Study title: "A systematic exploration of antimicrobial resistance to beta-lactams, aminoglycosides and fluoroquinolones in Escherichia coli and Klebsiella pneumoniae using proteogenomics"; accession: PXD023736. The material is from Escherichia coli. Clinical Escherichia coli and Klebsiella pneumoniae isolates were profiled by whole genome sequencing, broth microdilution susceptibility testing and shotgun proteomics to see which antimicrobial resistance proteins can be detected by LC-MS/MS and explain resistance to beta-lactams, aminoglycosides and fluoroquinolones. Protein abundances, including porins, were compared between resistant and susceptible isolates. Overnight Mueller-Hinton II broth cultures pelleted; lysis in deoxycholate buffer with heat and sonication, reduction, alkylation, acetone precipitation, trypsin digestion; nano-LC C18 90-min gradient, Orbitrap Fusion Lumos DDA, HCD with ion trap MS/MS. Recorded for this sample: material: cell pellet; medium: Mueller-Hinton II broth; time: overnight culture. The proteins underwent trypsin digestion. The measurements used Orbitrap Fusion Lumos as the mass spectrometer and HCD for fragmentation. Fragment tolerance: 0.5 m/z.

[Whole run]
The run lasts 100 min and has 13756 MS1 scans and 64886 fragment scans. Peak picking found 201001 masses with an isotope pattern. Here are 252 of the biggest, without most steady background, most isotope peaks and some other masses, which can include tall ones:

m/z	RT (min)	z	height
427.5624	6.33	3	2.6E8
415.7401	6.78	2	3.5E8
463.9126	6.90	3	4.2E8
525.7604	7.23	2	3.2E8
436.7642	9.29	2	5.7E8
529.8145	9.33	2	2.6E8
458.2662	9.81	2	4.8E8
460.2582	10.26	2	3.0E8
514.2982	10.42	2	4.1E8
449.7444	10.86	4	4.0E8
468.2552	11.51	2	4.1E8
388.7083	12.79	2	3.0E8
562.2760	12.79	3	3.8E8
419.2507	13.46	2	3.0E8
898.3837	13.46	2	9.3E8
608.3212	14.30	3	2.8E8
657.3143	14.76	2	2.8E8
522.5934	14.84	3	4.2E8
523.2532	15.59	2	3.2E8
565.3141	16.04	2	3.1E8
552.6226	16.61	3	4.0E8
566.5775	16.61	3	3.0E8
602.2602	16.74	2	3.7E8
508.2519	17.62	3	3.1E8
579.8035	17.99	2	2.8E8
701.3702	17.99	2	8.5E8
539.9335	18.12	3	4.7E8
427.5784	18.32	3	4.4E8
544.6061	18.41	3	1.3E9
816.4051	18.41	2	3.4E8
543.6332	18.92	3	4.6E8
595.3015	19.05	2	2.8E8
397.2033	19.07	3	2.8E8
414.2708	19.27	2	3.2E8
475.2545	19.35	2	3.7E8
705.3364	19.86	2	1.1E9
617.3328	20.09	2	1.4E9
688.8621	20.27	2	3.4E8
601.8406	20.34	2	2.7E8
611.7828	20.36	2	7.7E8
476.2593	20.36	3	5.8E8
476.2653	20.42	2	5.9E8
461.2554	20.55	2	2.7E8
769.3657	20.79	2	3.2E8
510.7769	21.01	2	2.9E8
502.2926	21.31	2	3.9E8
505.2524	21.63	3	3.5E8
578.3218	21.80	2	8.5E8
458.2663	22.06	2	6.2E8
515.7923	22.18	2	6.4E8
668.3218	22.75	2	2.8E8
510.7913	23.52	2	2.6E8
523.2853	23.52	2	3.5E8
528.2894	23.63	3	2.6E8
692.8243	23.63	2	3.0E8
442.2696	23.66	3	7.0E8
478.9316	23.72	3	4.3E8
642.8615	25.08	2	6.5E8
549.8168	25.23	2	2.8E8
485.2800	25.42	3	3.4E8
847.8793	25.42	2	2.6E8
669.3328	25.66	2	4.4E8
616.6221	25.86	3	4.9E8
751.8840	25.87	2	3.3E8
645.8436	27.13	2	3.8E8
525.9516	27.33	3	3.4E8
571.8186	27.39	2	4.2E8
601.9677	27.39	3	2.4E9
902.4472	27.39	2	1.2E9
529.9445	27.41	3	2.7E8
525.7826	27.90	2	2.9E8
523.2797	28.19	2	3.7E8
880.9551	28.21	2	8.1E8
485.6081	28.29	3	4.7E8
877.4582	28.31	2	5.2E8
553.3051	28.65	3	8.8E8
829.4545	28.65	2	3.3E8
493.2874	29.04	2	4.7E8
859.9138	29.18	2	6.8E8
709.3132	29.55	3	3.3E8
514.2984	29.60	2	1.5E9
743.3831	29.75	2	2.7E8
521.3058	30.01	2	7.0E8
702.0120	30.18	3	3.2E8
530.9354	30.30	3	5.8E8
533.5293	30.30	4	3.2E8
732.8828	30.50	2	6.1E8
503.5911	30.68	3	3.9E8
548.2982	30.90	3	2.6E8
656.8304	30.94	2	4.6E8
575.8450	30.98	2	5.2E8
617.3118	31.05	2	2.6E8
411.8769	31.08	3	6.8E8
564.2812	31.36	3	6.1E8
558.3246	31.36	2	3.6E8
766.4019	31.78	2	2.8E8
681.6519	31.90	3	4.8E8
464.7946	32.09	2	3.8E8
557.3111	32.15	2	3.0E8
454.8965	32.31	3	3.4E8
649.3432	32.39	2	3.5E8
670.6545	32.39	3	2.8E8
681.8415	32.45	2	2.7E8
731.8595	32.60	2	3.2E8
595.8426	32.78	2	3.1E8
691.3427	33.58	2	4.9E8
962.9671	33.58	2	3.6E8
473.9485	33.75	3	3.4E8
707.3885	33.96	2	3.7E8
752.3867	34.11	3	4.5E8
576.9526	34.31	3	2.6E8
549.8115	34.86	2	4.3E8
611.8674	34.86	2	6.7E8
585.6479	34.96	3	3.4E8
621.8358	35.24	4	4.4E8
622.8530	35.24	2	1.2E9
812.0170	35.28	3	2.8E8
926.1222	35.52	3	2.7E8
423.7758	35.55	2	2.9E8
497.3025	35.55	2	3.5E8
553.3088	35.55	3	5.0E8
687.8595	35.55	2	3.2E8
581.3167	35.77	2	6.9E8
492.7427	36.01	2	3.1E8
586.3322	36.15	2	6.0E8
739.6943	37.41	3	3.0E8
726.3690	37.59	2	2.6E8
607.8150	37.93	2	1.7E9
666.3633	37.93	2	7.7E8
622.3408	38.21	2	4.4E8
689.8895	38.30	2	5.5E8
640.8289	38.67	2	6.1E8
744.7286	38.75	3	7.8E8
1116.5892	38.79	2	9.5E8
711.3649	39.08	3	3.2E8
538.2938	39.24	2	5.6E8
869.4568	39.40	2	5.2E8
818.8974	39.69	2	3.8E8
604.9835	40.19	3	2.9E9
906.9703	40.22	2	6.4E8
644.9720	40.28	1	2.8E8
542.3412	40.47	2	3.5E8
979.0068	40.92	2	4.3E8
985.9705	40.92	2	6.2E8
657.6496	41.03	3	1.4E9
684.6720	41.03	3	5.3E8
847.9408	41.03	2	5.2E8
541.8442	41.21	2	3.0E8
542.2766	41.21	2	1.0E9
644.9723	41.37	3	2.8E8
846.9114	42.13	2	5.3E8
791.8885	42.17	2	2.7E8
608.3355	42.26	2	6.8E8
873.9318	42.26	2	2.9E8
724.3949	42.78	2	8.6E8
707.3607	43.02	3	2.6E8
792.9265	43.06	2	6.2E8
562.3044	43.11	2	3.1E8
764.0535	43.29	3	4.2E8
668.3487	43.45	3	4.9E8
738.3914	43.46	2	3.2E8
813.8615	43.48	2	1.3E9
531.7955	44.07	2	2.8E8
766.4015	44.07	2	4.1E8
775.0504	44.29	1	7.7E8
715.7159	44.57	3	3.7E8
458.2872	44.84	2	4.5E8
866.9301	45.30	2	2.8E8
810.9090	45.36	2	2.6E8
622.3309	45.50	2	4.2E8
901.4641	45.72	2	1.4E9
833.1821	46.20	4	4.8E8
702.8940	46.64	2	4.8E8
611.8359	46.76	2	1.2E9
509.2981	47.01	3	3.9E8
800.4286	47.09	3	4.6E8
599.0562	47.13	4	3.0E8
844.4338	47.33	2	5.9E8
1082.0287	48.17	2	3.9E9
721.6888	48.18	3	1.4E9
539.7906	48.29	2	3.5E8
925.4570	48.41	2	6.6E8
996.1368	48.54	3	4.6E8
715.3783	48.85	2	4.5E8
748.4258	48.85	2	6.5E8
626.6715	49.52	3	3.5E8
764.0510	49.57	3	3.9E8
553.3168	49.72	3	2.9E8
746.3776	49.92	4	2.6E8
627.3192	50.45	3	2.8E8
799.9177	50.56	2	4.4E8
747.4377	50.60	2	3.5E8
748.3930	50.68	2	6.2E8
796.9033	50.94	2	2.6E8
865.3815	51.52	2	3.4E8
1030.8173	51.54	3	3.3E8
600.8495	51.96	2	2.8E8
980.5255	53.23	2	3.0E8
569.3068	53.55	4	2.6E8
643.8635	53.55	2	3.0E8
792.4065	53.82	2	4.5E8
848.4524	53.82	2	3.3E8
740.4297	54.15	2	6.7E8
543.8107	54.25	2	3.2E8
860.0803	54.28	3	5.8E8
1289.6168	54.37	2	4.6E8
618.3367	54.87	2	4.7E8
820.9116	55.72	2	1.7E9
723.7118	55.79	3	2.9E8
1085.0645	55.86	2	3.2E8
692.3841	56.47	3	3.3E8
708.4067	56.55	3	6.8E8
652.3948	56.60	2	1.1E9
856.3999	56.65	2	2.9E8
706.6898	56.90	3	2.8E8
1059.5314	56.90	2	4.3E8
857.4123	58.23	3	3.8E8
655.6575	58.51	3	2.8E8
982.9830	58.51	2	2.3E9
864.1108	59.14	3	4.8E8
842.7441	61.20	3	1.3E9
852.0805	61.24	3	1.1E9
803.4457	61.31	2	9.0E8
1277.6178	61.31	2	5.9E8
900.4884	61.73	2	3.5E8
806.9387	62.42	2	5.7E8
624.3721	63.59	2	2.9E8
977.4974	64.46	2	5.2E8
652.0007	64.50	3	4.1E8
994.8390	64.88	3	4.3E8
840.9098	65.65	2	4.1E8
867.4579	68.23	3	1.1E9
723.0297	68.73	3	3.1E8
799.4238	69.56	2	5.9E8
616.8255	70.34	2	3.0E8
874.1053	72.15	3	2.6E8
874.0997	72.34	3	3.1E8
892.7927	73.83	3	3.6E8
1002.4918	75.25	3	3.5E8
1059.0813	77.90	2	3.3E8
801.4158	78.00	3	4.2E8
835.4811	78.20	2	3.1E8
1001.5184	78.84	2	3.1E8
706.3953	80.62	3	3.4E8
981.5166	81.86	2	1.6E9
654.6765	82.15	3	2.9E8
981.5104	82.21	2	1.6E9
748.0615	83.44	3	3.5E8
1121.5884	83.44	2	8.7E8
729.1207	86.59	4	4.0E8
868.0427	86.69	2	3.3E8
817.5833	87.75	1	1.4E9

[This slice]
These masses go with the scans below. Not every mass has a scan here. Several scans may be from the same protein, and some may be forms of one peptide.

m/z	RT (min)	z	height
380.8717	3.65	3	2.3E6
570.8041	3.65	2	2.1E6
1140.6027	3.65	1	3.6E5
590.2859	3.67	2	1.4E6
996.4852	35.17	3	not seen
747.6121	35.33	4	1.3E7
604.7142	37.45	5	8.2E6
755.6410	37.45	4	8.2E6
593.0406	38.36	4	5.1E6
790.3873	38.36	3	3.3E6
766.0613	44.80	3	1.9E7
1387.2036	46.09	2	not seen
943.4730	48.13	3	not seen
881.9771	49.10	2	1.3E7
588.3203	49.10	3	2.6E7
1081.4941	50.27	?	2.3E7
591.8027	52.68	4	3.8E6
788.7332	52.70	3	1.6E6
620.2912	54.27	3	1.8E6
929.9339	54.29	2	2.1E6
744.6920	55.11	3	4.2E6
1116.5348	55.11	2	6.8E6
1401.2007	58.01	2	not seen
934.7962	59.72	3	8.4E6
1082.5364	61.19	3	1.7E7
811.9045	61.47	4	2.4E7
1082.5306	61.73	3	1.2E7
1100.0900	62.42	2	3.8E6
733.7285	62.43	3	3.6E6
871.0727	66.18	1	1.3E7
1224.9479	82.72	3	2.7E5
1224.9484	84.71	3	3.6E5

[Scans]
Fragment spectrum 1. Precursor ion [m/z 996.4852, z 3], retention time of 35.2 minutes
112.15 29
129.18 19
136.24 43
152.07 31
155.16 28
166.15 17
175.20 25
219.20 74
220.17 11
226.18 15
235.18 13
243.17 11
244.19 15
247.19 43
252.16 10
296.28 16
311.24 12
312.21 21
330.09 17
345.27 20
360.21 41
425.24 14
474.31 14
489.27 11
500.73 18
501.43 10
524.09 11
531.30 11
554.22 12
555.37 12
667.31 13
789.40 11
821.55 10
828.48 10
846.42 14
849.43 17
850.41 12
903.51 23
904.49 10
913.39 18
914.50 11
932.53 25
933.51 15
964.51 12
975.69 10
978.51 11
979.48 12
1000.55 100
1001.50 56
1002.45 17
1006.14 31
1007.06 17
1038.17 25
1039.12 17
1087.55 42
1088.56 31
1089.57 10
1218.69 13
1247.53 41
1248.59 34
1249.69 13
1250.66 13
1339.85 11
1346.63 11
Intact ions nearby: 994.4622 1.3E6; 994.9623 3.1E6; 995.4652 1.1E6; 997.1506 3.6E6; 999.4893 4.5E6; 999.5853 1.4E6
What each peak is: 175.20 = y1 +R; 345.27 = y3 +AV; 474.31 = y4 +E; 789.40 = y7 +TTI; 846.42 = y8 +G; 903.51 = y9 +G; 1000.55 = y10 +P; 1087.55 = y11 +S; 1247.53 = y12 +C(cam); 1346.63 = y13 +V; 1038.17 = y20(2+); 247.19 = b2 +M(ox)V; 360.21 = b3 +L; 489.27 = b4 +E; 913.39 = b8; 821.55 = b15(2+); 828.48 = y8-H2O; 219.20 = a2; 904.49 = y9 isotope; 914.50 = b8 isotope; 1001.50 = y10 isotope; 1088.56 = y11 isotope; 1248.59 = y12 isotope
Top hit: M(ox)VLETGEHPGALKDM(ox)VC(cam)SPGGTTIEAVR, probability 99%

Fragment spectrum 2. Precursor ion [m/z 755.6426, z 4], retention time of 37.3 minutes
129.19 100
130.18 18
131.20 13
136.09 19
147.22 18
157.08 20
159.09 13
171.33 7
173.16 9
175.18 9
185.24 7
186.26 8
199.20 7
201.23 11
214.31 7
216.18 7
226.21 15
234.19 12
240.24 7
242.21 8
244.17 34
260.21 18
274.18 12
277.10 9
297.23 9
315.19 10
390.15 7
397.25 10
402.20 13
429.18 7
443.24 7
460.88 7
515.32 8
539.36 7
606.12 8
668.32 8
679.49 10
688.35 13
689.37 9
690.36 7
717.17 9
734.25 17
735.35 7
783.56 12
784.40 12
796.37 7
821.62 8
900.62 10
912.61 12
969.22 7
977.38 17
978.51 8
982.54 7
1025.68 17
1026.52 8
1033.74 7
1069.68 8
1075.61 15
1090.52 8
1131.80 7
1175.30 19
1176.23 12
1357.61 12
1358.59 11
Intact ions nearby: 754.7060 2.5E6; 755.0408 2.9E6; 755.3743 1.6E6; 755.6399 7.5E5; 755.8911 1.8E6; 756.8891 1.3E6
What each peak is: 147.22 = y1 +K; 234.19 = y2 +S; 397.25 = y3 +Y; 199.20 = y3(2+); 539.36 = y5 +AA; 668.32 = y6 +E; 783.56 = y7 +D; 460.88 = y8(2+) +H; 977.38 = y9 +G; 1090.52 = y10 +L; 1357.61 = y13 +PAV; 679.49 = y13(2+); 900.62 = y17(2+); 1025.68 = y19(2+) +SY; 717.17 = y20(3+) +V; 1131.80 = y21(2+) +I; 1175.30 = y22(2+) +S; 821.62 = y23(3+) +I; 157.08 = b2 +GV; 244.17 = b3 +S; 315.19 = b4 +A; 226.21 = b3-H2O; 297.23 = b4-H2O; 402.20 = a5; 129.19 = a2 or y1-H2O; 136.09 = Imm-Y; 978.51 = y9 isotope; 1358.59 = y13 isotope
Top hit: GVSADQISIVSYGKEKPAVLGHDEAAYSK, probability 99%

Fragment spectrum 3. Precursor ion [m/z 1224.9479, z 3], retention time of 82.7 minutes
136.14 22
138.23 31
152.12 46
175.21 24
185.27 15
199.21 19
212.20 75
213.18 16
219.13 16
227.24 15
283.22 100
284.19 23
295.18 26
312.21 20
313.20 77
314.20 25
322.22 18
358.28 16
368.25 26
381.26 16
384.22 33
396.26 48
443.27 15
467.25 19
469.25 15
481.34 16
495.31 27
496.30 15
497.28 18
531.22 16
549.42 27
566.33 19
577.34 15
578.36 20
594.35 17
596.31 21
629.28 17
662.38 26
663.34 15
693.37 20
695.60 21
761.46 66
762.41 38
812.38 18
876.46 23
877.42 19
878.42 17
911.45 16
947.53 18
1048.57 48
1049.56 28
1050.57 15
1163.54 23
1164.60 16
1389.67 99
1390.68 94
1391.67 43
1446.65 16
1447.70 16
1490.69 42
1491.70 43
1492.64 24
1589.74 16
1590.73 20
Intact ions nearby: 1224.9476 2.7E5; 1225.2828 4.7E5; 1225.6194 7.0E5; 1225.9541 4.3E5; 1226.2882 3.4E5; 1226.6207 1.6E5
What each peak is: 175.21 = y1 +R; 322.22 = y2 +F; 549.42 = y4 +NI; 662.38 = y5 +L; 761.46 = y6 +V; 381.26 = y6(2+); 876.46 = y7 +D; 947.53 = y8 +A; 1048.57 = y9 +T; 1163.54 = y10 +D; 1389.67 = y12 +PE; 1490.69 = y13 +T; 1589.74 = y14 +V; 219.13 = b2 +AM(ox); 531.22 = b5 +PNT; 812.38 = b8 +PAL; 911.45 = b9 +V; 577.34 = b12(2+) +NAG; 762.41 = y6 isotope; 1049.56 = y9 isotope; 1164.60 = y10 isotope; 1390.68 = y12 isotope; 1491.70 = y13 isotope
Top hit: AM(ox)PNTPALVNAGM(ox)TSVTPNALVTPEDTADVLNIFR, probability 90%

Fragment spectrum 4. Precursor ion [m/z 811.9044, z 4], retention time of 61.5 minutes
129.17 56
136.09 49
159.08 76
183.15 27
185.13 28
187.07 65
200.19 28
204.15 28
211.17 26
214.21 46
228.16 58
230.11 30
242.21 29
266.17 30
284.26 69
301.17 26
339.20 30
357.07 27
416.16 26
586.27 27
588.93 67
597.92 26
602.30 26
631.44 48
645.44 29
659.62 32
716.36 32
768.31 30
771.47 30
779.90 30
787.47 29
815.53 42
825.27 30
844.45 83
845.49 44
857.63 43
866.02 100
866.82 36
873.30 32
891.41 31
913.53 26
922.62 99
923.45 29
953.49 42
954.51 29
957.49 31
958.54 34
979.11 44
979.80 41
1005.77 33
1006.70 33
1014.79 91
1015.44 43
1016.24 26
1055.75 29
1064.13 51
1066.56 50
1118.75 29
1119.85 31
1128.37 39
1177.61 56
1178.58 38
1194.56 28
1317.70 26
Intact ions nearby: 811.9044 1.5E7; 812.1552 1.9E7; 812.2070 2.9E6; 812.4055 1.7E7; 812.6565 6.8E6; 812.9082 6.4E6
What each peak is: 284.26 = y2 +HK; 631.44 = y5 +FAE; 768.31 = y6 +H; 953.49 = y8 +QG; 1066.56 = y9 +L; 602.30 = y10(2+) +H; 1317.70 = y11 +N; 815.53 = y14(2+) +AQI; 866.02 = y15(2+) +T; 922.62 = y16(2+) +L; 979.11 = y17(2+) +L; 1014.79 = y18(2+) +A; 1064.13 = y19(2+) +V; 1128.37 = y20(2+) +Q; 1177.61 = y21(2+) +V; 187.07 = b2 +DA; 301.17 = b3 +N; 416.16 = b4 +D; 891.41 = b9; 129.17 = y1-H2O; 266.17 = y2-H2O; 913.53 = y16-H2O(2+); 159.08 = a2; 954.51 = y8 isotope
Top hit: DANDTGSTEVQVALLTAQINHLQGHFAEHK, probability 99%

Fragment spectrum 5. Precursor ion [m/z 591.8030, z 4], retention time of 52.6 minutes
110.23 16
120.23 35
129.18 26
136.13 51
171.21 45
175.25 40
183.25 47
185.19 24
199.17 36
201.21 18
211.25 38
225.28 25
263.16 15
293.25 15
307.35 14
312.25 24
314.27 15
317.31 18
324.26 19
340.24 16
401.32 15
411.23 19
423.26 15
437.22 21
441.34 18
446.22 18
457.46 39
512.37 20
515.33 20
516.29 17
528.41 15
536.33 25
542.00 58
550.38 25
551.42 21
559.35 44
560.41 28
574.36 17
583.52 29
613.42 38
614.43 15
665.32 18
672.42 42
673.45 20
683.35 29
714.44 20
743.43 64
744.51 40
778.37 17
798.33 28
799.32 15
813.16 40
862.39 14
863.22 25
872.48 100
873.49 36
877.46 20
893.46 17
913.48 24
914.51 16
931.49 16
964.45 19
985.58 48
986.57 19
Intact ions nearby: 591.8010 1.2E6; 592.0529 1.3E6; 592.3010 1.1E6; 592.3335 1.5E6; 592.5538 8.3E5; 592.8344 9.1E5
What each peak is: 175.25 = y1 +R; 437.22 = y3 +FD; 550.38 = y4 +I; 665.32 = y5 +D; 778.37 = y6 +I; 893.46 = y7 +D; 964.45 = y8 +A; 813.16 = y14(2+); 862.39 = y15(2+) +V; 683.35 = y18(3+) +PLL; 171.21 = b2 +IG; 528.41 = b5 +M(ox)PL; 877.46 = b8 +LVH; 613.42 = y16(3+) or a6; 110.23 = Imm-H; 120.23 = Imm-F
Top hit: IGM(ox)PLLVHGEVTHADIDIFDR, probability 99%

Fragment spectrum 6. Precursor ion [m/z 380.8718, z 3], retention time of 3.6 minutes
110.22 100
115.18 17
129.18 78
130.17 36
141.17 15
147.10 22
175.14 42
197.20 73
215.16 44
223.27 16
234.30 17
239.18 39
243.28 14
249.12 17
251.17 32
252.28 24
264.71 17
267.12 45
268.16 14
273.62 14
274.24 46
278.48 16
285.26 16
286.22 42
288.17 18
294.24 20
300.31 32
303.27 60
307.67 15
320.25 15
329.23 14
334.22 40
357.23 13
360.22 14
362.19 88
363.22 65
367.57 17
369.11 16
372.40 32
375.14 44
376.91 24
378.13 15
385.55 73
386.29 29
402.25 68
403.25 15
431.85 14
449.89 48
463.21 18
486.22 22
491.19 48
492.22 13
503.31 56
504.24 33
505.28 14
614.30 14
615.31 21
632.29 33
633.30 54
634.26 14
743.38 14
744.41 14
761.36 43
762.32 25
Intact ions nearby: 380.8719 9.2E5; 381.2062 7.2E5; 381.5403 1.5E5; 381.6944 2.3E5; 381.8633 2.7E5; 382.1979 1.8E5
What each peak is: 147.10 = y1 +K; 303.27 = y2 +R; 402.25 = y3 +V; 503.31 = y4 +T; 632.29 = y5 +E; 761.36 = y6 +E; 449.89 = y7(2+) +H; 300.31 = y7(3+); 615.31 = y5-NH3; 743.38 = y6-H2O; 362.19 = b3-H2O; 215.16 = a2; 375.14 = parent-H2O(3+); 110.22 = Imm-H; 403.25 = y3 isotope; 762.32 = y6 isotope
Top hit: ELHEETVRK, probability 99%

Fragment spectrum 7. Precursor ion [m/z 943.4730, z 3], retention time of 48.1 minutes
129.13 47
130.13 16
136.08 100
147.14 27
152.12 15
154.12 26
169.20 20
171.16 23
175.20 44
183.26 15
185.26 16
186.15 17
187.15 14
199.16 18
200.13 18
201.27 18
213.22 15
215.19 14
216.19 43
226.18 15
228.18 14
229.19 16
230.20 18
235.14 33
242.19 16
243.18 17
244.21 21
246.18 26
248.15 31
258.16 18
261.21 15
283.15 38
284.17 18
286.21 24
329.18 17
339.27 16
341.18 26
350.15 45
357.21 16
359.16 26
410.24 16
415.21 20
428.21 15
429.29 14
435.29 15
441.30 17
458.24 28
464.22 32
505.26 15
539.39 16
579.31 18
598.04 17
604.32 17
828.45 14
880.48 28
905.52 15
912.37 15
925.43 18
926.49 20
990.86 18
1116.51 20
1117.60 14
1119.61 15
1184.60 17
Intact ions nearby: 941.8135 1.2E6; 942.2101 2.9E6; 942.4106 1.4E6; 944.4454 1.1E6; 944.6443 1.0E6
What each peak is: 175.20 = y1 +R; 246.18 = y2 +A; 505.26 = y5 +SGD; 604.32 = y6 +V; 1116.51 = y11; 216.19 = b2 +SQ; 329.18 = b3 +I; 458.24 = b4 +E; 228.18 = y2-H2O; 229.19 = y2-NH3; 926.49 = y9-H2O; 199.16 = b2-NH3; 441.30 = b4-NH3; 912.37 = b8-H2O; 1117.60 = y11 isotope
Top hit: SQIEM(ox)PIDDNVVLNKGDVLQVSGDAR, probability 90%

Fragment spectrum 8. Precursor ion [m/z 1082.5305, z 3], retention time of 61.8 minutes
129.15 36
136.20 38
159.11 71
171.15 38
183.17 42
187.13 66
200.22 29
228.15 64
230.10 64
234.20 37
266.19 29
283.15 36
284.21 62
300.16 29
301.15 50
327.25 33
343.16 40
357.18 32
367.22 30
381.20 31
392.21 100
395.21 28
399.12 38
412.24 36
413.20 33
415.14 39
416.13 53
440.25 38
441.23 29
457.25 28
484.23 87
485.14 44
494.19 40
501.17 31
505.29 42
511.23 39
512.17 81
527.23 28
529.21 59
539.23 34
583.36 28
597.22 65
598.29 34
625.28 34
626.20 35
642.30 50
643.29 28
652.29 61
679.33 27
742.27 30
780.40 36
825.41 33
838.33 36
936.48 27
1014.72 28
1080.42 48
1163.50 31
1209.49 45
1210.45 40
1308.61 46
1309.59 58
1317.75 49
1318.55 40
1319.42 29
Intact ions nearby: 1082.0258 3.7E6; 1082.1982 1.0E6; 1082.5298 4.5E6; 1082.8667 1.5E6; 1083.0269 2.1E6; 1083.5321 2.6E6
What each peak is: 284.21 = y2 +HK; 413.20 = y3 +E; 484.23 = y4 +A; 825.41 = y7 +GHF; 187.13 = b2 +DA; 301.15 = b3 +N; 416.13 = b4 +D; 1308.61 = b25(2+); 129.15 = y1-H2O; 266.19 = y2-H2O; 395.21 = y3-H2O; 936.48 = y8-NH3; 283.15 = b3-H2O; 159.11 = a2; 1014.72 = y28-H2O(3+) or y18(2+)
Top hit: DANDTGSTEVQVALLTAQIN(deam)HLQGHFAEHK, probability 30% / DANDTGSTEVQVALLTAQ(deam)INHLQGHFAEHK, probability 15% / DANDTGSTEVQVALLTAQINHLQ(deam)GHFAEHK, probability 15% / DANDTGSTEVQ(deam)VALLTAQINHLQGHFAEHK, probability 15%
The fragments leave the site open.

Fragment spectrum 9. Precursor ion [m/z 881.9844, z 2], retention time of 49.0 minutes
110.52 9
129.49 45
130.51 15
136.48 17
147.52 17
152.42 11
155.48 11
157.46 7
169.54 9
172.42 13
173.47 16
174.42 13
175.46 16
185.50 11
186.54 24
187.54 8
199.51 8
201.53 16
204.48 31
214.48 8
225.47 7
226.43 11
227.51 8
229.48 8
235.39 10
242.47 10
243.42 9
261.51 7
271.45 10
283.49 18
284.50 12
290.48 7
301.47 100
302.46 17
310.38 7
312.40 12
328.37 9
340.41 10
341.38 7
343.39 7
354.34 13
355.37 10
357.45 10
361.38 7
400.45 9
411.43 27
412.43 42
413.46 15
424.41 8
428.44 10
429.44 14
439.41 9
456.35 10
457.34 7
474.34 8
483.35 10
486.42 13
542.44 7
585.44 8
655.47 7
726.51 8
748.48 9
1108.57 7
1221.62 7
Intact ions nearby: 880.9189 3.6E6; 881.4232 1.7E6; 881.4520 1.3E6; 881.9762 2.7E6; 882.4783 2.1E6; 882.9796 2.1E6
What each peak is: 147.52 = y1 +K; 204.48 = y2 +G; 301.47 = y3 +P; 429.44 = y4 +Q; 542.44 = y5 +I; 655.47 = y6 +L; 726.51 = y7 +A; 186.54 = b2 +GK; 357.45 = b4 +GN; 456.35 = b5 +V; 585.44 = b6 +E; 748.48 = b7 +Y; 129.49 = y1-H2O; 283.49 = y3-H2O; 411.43 = y4-H2O; 412.43 = y4-NH3; 169.54 = b2-NH3; 225.47 = b3-H2O; 226.43 = b3-NH3; 340.41 = b4-NH3; 439.41 = b5-NH3; 428.44 = a5; 136.48 = Imm-Y; 413.46 = y4-NH3 isotope
Top hit: GKGNVEYW(kyn)VALIQPGK, probability 85%

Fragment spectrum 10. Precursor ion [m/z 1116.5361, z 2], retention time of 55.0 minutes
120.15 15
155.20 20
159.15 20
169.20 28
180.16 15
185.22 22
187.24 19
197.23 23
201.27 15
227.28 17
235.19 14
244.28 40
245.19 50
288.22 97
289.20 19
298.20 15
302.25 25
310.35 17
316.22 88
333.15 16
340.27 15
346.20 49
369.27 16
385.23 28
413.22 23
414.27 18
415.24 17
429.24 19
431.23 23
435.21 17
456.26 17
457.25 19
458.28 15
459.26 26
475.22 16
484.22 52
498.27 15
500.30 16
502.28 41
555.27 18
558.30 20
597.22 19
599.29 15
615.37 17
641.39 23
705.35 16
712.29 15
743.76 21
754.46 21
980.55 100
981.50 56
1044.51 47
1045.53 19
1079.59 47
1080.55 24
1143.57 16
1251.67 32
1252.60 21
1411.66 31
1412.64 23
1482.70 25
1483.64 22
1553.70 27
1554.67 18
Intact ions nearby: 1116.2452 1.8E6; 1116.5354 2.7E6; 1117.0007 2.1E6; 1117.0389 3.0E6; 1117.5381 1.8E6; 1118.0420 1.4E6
What each peak is: 289.20 = y3 +GGR; 346.20 = y4 +G; 459.26 = y5 +I; 558.30 = y6 +V; 705.35 = y7 +M(ox); 1044.51 = y10 +PEI; 1143.57 = y11 +V; 187.24 = b2 +SV; 302.25 = b3 +D; 431.23 = b4 +E; 502.28 = b5 +A; 615.37 = b6 +I; 169.20 = b2-H2O; 413.22 = b4-H2O; 484.22 = b5-H2O; 597.22 = b6-H2O; 159.15 = a2; 1045.53 = y10 isotope
Top hit: SVDEAIAAC(cam)GDVPEIM(ox)VIGGGR, probability 99%

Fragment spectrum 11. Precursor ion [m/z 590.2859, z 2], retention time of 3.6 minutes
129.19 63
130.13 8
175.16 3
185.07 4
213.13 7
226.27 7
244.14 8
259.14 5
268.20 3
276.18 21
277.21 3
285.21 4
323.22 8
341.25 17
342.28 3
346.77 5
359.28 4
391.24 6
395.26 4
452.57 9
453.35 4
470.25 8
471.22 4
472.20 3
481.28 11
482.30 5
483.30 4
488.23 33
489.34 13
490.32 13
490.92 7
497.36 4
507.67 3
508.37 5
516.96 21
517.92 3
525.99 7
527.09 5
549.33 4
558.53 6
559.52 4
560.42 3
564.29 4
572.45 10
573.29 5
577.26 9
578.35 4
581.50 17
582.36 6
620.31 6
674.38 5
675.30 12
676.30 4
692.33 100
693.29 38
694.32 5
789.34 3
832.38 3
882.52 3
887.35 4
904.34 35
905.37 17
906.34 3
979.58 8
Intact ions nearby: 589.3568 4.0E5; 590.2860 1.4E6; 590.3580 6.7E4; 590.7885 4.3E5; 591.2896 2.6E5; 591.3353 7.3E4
What each peak is: 276.18 = y2 +EK; 391.24 = y3 +D; 488.23 = y4 +P; 244.14 = b2 +RS; 577.26 = b5 +YVA; 692.33 = b6 +N(deam); 789.34 = b7 +P; 904.34 = b8 +D; 259.14 = y2-NH3; 470.25 = y4-H2O; 226.27 = b2-H2O; 675.30 = b6-NH3; 887.35 = b8-NH3; 129.19 = a1; 549.33 = a5; 581.50 = parent-H2O(2+); 578.35 = b5 isotope; 676.30 = b6-NH3 isotope; 693.29 = b6 isotope; 905.37 = b8 isotope
Top hit: RSYVAN(deam)PDEK, probability 70%

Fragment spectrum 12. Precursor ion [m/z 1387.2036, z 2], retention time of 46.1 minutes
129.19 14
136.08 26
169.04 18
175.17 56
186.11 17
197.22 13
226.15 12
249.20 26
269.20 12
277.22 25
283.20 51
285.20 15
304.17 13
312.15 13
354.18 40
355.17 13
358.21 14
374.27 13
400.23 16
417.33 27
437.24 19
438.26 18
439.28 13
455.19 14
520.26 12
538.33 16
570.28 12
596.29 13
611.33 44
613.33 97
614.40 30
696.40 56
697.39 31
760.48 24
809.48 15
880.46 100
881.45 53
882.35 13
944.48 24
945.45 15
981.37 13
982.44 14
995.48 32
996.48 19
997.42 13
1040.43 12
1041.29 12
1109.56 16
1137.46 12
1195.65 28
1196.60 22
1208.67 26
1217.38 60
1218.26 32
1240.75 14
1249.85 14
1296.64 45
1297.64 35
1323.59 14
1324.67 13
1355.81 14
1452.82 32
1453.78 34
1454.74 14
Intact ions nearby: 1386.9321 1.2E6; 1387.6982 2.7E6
What each peak is: 175.17 = y1 +R; 304.17 = y2 +E; 417.33 = y3 +L; 760.48 = y6 +M(ox)PV; 944.48 = y8 +AI; 277.22 = b2 +LY; 374.27 = b3 +P; 400.23 = y3-NH3; 596.29 = y5-NH3; 1296.64 = b13-H2O; 249.20 = a2; 613.33 = y5 or b6-NH3; 136.08 = Imm-Y; 945.45 = y8 isotope; 1297.64 = b13-H2O isotope
Top hit: LYPANATTNSSHGVTSIDAIM(ox)PVLER, probability 90%

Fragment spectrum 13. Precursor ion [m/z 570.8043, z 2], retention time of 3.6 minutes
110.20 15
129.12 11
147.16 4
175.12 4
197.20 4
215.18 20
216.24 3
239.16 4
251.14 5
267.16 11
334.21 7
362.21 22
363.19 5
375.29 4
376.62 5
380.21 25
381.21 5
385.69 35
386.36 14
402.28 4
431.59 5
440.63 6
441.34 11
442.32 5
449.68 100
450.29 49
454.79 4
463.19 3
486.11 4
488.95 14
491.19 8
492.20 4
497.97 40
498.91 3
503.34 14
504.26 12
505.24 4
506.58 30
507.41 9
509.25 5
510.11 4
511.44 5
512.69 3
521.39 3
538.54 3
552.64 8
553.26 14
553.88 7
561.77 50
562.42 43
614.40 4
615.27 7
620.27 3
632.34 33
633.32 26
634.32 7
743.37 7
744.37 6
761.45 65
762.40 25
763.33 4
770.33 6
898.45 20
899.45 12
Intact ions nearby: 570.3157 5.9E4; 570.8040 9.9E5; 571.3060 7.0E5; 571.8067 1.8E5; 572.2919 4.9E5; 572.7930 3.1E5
Same neutral mass as scan 6, in a different charge state and at about the same time. Shared peaks include scan 6's y1, y3, y4, y5, y6 and y7(2+).
What each peak is: 147.16 = y1 +K; 402.28 = y3 +VR; 503.34 = y4 +T; 632.34 = y5 +E; 761.45 = y6 +E; 898.45 = y7 +H; 449.68 = y7(2+); 506.58 = y8(2+) +L; 380.21 = b3 +ELH; 509.25 = b4 +E; 497.97 = b8(2+); 129.12 = y1-H2O; 614.40 = y5-H2O; 615.27 = y5-NH3; 743.37 = y6-H2O; 362.21 = b3-H2O; 491.19 = b4-H2O; 620.27 = b5-H2O; 215.18 = a2; 561.77 = parent-H2O(2+); 110.20 = Imm-H; 492.20 = b4-H2O isotope; 762.40 = y6 isotope; 899.45 = y7 isotope
Top hit: ELHEETVRK, probability 99%

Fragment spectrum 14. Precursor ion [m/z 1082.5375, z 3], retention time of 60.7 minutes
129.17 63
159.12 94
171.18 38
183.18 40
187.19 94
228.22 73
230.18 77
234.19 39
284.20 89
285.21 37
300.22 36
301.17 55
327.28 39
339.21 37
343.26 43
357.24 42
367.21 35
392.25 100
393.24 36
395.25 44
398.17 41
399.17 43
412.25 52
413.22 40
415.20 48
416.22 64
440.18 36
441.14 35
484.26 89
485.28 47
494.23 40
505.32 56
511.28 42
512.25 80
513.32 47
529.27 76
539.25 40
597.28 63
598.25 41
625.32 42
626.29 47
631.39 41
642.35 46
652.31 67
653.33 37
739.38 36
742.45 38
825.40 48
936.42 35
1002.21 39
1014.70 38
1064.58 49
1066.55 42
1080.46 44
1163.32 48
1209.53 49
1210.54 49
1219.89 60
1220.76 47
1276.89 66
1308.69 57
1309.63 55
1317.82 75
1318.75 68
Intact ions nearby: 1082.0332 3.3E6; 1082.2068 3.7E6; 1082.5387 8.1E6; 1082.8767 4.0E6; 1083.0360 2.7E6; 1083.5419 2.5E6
What each peak is: 284.20 = y2 +HK; 484.26 = y4 +AE; 631.39 = y5 +F; 825.40 = y7 +GH; 1066.55 = y9 +LQ; 1317.82 = y11 +NH; 1014.70 = y18(2+); 187.19 = b2 +DA; 301.17 = b3 +N; 416.22 = b4 +D; 129.17 = y1-H2O; 159.12 = a2; 1318.75 = y11 isotope
Top hit: DANDTGSTEVQVALLTAQINHLQGHFAEHK isolated at M+1, probability 75% / DANDTGSTEVQVALLTAQIN(deam)HLQGHFAEHK, probability 5%

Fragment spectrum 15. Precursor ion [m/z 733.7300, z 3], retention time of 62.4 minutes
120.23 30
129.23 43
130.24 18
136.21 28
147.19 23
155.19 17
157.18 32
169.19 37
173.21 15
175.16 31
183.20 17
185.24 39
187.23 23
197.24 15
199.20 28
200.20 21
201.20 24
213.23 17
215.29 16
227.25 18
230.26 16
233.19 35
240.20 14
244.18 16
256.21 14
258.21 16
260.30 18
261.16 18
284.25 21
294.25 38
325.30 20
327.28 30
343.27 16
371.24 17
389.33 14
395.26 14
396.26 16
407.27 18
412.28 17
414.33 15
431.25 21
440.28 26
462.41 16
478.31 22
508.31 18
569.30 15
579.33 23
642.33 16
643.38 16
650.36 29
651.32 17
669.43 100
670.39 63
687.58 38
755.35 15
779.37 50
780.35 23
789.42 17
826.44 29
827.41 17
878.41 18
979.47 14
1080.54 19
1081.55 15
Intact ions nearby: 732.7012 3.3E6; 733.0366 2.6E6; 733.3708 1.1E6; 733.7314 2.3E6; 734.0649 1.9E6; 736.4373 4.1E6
What each peak is: 175.16 = y1 +R; 508.31 = y4 +VAY; 579.33 = y5 +A; 650.36 = y6 +A; 779.37 = y7 +E; 878.41 = y8 +V; 979.47 = y9 +T; 1080.54 = y10 +T; 687.58 = y13(2+) +PPV; 185.24 = b2 +AI; 284.25 = b3 +V; 431.25 = b4 +M(ox); 642.33 = b6 +PN; 755.35 = b7 +L; 826.44 = b8 +A; 157.18 = a2; 256.21 = a3; 136.21 = Imm-Y; 780.35 = y7 isotope; 827.41 = b8 isotope; 1081.55 = y10 isotope
Top hit: AIVM(ox)PNLAPPVTTVEAAVAYR, probability 99%

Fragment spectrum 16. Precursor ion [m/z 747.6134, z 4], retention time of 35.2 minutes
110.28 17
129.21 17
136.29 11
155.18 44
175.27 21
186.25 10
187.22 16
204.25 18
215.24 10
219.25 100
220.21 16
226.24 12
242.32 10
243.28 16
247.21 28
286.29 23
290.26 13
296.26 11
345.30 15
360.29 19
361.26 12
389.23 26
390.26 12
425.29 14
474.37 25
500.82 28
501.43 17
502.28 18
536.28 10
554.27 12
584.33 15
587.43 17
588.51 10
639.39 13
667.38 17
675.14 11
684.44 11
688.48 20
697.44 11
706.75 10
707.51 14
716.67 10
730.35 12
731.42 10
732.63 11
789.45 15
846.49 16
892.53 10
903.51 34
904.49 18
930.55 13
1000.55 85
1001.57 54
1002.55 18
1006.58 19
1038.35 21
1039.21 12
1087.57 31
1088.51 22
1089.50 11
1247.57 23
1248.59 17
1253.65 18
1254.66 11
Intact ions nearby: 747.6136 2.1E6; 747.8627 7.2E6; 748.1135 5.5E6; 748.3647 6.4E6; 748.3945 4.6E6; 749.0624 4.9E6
Same neutral mass as scan 1, in a different charge state and at about the same time. Shared peaks include that scan's y4, y7, y8, y9, y10, y11, y12 and y20(2+).
What each peak is: 175.27 = y1 +R; 345.30 = y3 +AV; 474.37 = y4 +E; 587.43 = y5 +I; 688.48 = y6 +T; 789.45 = y7 +T; 846.49 = y8 +G; 903.51 = y9 +G; 1000.55 = y10 +P; 500.82 = y10(2+); 1087.57 = y11 +S; 1247.57 = y12 +C(cam); 1038.35 = y20(2+); 247.21 = b2 +M(ox)V; 360.29 = b3 +L; 219.25 = a2; 110.28 = Imm-H; 904.49 = y9 isotope; 1001.57 = y10 isotope; 1088.51 = y11 isotope; 1248.59 = y12 isotope
Top hit: M(ox)VLETGEHPGALKDM(ox)VC(cam)SPGGTTIEAVR, probability 99%

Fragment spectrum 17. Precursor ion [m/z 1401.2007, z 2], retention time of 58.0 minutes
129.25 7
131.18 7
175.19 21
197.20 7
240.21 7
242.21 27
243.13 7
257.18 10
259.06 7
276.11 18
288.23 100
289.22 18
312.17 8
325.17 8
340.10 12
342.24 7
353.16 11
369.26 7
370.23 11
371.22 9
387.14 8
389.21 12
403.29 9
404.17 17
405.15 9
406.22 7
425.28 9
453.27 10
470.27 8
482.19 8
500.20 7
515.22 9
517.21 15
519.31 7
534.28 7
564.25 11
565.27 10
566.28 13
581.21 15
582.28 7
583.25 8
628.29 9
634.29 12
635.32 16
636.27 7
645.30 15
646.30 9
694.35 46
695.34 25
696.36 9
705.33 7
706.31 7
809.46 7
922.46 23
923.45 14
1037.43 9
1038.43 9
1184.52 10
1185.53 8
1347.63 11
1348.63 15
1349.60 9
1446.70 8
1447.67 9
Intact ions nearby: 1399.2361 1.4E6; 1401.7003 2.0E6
What each peak is: 175.19 = y1 +R; 288.23 = y2 +I; 403.29 = y3 +D; 566.28 = y4 +Y; 694.35 = y5 +K; 809.46 = y6 +D; 922.46 = y7 +L; 1037.43 = y8 +D; 1184.52 = y9 +F; 1347.63 = y10 +Y; 1446.70 = y11 +V; 242.21 = b2 +LQ; 389.21 = b3 +M(ox); 517.21 = b4 +Q; 645.30 = b5 +Q; 500.20 = b4-NH3; 628.29 = b5-NH3; 695.34 = y5 isotope; 923.45 = y7 isotope; 1185.53 = y9 isotope
Top hit: LQM(ox)QQLQQNNIVYFDLDKYDIR, probability 99%

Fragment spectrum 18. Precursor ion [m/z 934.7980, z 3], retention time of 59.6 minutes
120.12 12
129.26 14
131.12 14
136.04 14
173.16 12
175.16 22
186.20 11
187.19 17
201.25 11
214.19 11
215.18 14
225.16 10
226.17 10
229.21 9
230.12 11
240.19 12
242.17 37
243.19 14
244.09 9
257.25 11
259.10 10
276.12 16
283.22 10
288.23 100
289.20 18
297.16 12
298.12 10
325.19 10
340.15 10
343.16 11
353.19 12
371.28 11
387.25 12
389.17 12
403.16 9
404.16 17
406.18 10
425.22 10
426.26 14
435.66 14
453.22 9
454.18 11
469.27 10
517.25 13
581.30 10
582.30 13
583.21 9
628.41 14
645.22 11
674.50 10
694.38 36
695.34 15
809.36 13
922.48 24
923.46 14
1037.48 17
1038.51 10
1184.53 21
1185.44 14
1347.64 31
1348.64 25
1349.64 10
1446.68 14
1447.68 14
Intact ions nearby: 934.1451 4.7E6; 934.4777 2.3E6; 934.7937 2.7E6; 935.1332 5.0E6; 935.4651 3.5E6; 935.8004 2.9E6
What each peak is: 175.16 = y1 +R; 288.23 = y2 +I; 403.16 = y3 +D; 694.38 = y5 +KY; 809.36 = y6 +D; 922.48 = y7 +L; 1037.48 = y8 +D; 1184.53 = y9 +F; 1347.64 = y10 +Y; 674.50 = y10(2+); 1446.68 = y11 +V; 242.17 = b2 +LQ; 389.17 = b3 +M(ox); 517.25 = b4 +Q; 645.22 = b5 +Q; 214.19 = a2; 120.12 = Imm-F; 136.04 = Imm-Y; 695.34 = y5 isotope; 923.46 = y7 isotope; 1038.51 = y8 isotope; 1185.44 = y9 isotope; 1348.64 = y10 isotope; 1447.68 = y11 isotope
Top hit: LQM(ox)QQLQQN(deam)NIVYFDLDKYDIR, probability 30% / LQM(ox)QQLQQNN(deam)IVYFDLDKYDIR, probability 30% / LQM(ox)QQLQ(deam)QNNIVYFDLDKYDIR, probability 15% / LQM(ox)QQLQQ(deam)NNIVYFDLDKYDIR, probability 15%
The fragments leave the site open.

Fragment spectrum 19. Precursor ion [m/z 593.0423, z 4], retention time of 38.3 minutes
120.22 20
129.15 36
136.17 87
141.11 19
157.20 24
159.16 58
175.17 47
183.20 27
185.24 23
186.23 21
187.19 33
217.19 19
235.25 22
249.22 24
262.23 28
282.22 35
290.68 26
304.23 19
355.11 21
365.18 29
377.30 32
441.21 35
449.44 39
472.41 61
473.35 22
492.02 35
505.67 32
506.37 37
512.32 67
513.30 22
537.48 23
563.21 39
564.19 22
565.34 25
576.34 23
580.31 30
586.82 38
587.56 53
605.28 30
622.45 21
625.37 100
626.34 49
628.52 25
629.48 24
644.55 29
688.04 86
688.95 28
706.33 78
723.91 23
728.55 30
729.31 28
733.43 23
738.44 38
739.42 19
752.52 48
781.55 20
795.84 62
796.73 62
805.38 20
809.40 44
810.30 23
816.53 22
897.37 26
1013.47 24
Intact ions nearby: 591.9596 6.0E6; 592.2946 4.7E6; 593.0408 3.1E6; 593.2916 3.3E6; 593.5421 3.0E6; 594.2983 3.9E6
What each peak is: 175.17 = y1 +R; 304.23 = y2 +E; 441.21 = y3 +H; 512.32 = y4 +A; 625.37 = y5 +L; 738.44 = y6 +I; 809.40 = y7 +A; 282.22 = b5(2+); 377.30 = b6(2+) +W(kyn); 897.37 = b8 +SG; 449.44 = b8(2+); 505.67 = b9(2+) +I; 587.56 = b10(2+) +Y; 723.91 = b13(2+) +ASD; 816.53 = b15(2+) +NA; 157.20 = y1-H2O; 563.21 = b5 or y10(2+); 136.17 = Imm-Y; 513.30 = y4 isotope; 626.34 = y5 isotope; 739.42 = y6 isotope; 810.30 = y7 isotope
Top hit: HRGPDW(kyn)SGIYASDNAILAHER, probability 85%

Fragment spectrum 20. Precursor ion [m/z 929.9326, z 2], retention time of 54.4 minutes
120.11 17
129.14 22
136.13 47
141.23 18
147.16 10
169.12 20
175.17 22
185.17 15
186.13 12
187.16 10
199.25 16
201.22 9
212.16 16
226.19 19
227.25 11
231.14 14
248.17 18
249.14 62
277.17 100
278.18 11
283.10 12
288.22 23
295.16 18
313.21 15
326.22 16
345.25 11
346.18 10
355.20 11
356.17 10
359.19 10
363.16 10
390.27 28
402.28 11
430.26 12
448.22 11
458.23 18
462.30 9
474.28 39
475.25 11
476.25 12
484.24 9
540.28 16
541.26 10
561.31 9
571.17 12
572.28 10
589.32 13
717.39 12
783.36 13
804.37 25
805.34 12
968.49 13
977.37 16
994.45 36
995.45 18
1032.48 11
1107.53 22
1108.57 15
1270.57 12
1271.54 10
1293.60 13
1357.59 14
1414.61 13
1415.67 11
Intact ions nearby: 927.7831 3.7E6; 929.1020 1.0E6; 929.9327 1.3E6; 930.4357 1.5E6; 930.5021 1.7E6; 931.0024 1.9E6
What each peak is: 175.17 = y1 +R; 288.22 = y2 +I; 474.28 = y4 +GE; 717.39 = y6 +QD; 804.37 = y7 +S; 994.45 = y8 +W(kyn); 1107.53 = y9 +L; 1357.59 = y11 +SY; 1414.61 = y12 +G; 277.17 = b2 +EF; 484.24 = b5-H2O; 571.17 = b6-H2O; 249.14 = a2; 561.31 = a6; 589.32 = y5 or b6; 1270.57 = y10 or b11; 120.11 = Imm-F; 136.13 = Imm-Y; 475.25 = y4 isotope; 805.34 = y7 isotope; 995.45 = y8 isotope; 1108.57 = y9 isotope; 1415.67 = y12 isotope
Top hit: EFPAGSYLW(kyn)SQDGEIR, probability 90%

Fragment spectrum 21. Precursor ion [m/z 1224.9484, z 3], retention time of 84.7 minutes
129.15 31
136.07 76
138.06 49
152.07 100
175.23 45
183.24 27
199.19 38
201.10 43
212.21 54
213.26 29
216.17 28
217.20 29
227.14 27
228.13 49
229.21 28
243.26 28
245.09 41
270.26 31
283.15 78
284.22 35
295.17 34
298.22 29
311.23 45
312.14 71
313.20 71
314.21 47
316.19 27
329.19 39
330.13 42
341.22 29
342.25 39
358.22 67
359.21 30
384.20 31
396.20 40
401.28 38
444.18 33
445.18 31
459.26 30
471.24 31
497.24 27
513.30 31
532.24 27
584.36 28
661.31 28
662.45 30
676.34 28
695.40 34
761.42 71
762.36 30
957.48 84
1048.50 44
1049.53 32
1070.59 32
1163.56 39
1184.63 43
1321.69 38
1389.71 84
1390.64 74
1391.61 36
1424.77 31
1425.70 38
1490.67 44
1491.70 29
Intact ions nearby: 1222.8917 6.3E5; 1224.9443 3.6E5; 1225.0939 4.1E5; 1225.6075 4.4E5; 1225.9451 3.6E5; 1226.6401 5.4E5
The same precursor as scan 3, but 2 min later. The peaks in common include that scan's y1, y5, y6, y9, y10, y12 and y13.
What each peak is: 175.23 = y1 +R; 662.45 = y5; 761.42 = y6 +V; 1048.50 = y9 +TAD; 1163.56 = y10 +D; 1389.71 = y12 +PE; 1490.67 = y13 +T; 316.19 = b3 +AM(ox)P; 532.24 = y4-NH3; 298.22 = b3-H2O; 762.36 = y6 isotope; 1049.53 = y9 isotope; 1390.64 = y12 isotope; 1491.70 = y13 isotope
Top hit: AM(ox)PNTPALVNAGM(ox)TSVTPNALVTPEDTADVLNIFR, probability 60%

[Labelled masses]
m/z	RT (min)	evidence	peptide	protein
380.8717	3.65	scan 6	ELHEETVRK	asnB
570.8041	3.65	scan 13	ELHEETVRK	asnB
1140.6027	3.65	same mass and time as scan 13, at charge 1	ELHEETVRK	asnB
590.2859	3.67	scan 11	RSYVAN(deam)PDEK (uncertain)	-
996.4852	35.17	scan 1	M(ox)VLETGEHPGALKDM(ox)VC(cam)SPGGTTIEAVR	proC
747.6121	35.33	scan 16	M(ox)VLETGEHPGALKDM(ox)VC(cam)SPGGTTIEAVR	proC
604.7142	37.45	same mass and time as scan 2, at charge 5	GVSADQISIVSYGKEKPAVLGHDEAAYSK	pal
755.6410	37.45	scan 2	GVSADQISIVSYGKEKPAVLGHDEAAYSK	pal
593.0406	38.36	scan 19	HRGPDW(kyn)SGIYASDNAILAHER	asnB
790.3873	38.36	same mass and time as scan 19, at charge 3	HRGPDW(kyn)SGIYASDNAILAHER	asnB
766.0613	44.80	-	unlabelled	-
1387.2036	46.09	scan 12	LYPANATTNSSHGVTSIDAIM(ox)PVLER	pyrC
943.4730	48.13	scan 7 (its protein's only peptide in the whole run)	SQIEM(ox)PIDDNVVLNKGDVLQVSGDAR	ybjL (rests on one peptide)
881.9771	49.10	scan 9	GKGNVEYW(kyn)VALIQPGK	rplP
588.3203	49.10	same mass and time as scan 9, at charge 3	GKGNVEYW(kyn)VALIQPGK	rplP
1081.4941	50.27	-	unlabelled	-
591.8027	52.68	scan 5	IGM(ox)PLLVHGEVTHADIDIFDR	pyrC
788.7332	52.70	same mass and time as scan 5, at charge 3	IGM(ox)PLLVHGEVTHADIDIFDR	pyrC
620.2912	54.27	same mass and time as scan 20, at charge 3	EFPAGSYLW(kyn)SQDGEIR	asnB
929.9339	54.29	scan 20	EFPAGSYLW(kyn)SQDGEIR	asnB
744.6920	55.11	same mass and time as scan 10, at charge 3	SVDEAIAAC(cam)GDVPEIM(ox)VIGGGR	folA
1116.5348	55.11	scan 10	SVDEAIAAC(cam)GDVPEIM(ox)VIGGGR	folA
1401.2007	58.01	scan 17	LQM(ox)QQLQQNNIVYFDLDKYDIR	pal
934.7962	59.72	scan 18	LQM(ox)QQLQQN(deam)NIVYFDLDKYDIR (site uncertain)	pal
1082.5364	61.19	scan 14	DANDTGSTEVQVALLTAQINHLQGHFAEHK isolated at M+1 (uncertain)	rpsO, if the peptide is right
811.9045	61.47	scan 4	DANDTGSTEVQVALLTAQINHLQGHFAEHK	rpsO
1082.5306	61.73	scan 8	DANDTGSTEVQVALLTAQIN(deam)HLQGHFAEHK (only a guess)	rpsO, if the peptide is right
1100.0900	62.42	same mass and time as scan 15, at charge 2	AIVM(ox)PNLAPPVTTVEAAVAYR	pyrC
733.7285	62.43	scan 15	AIVM(ox)PNLAPPVTTVEAAVAYR	pyrC
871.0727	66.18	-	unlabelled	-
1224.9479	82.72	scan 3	AM(ox)PNTPALVNAGM(ox)TSVTPNALVTPEDTADVLNIFR	proC
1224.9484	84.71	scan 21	AM(ox)PNTPALVNAGM(ox)TSVTPNALVTPEDTADVLNIFR (uncertain)	proC, if the peptide is right

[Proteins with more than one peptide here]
- Scans 1, 3 and 16: 2 peptides of Pyrroline-5-carboxylate reductase (proC, P0A9L8). These scans cover residues 118-152 and 214-241 of its 269 residues. Scan 21 may belong here too.
- Scans 2, 17 and 18: 2 peptides of Peptidoglycan-associated lipoprotein (pal, P0A913). These scans cover residues 60-81 and 137-165 of its 173 residues.
- Scans 5, 12 and 15: 3 peptides of Dihydroorotase (pyrC, P05020). These scans cover residues 40-60, 104-129 and 133-153 of its 348 residues.
- Scans 6, 13, 19 and 20: 3 peptides of Asparagine synthetase B [glutamine-hydrolyzing] (asnB, P22106). These scans cover residues 30-50, 174-189 and 369-377 of its 554 residues.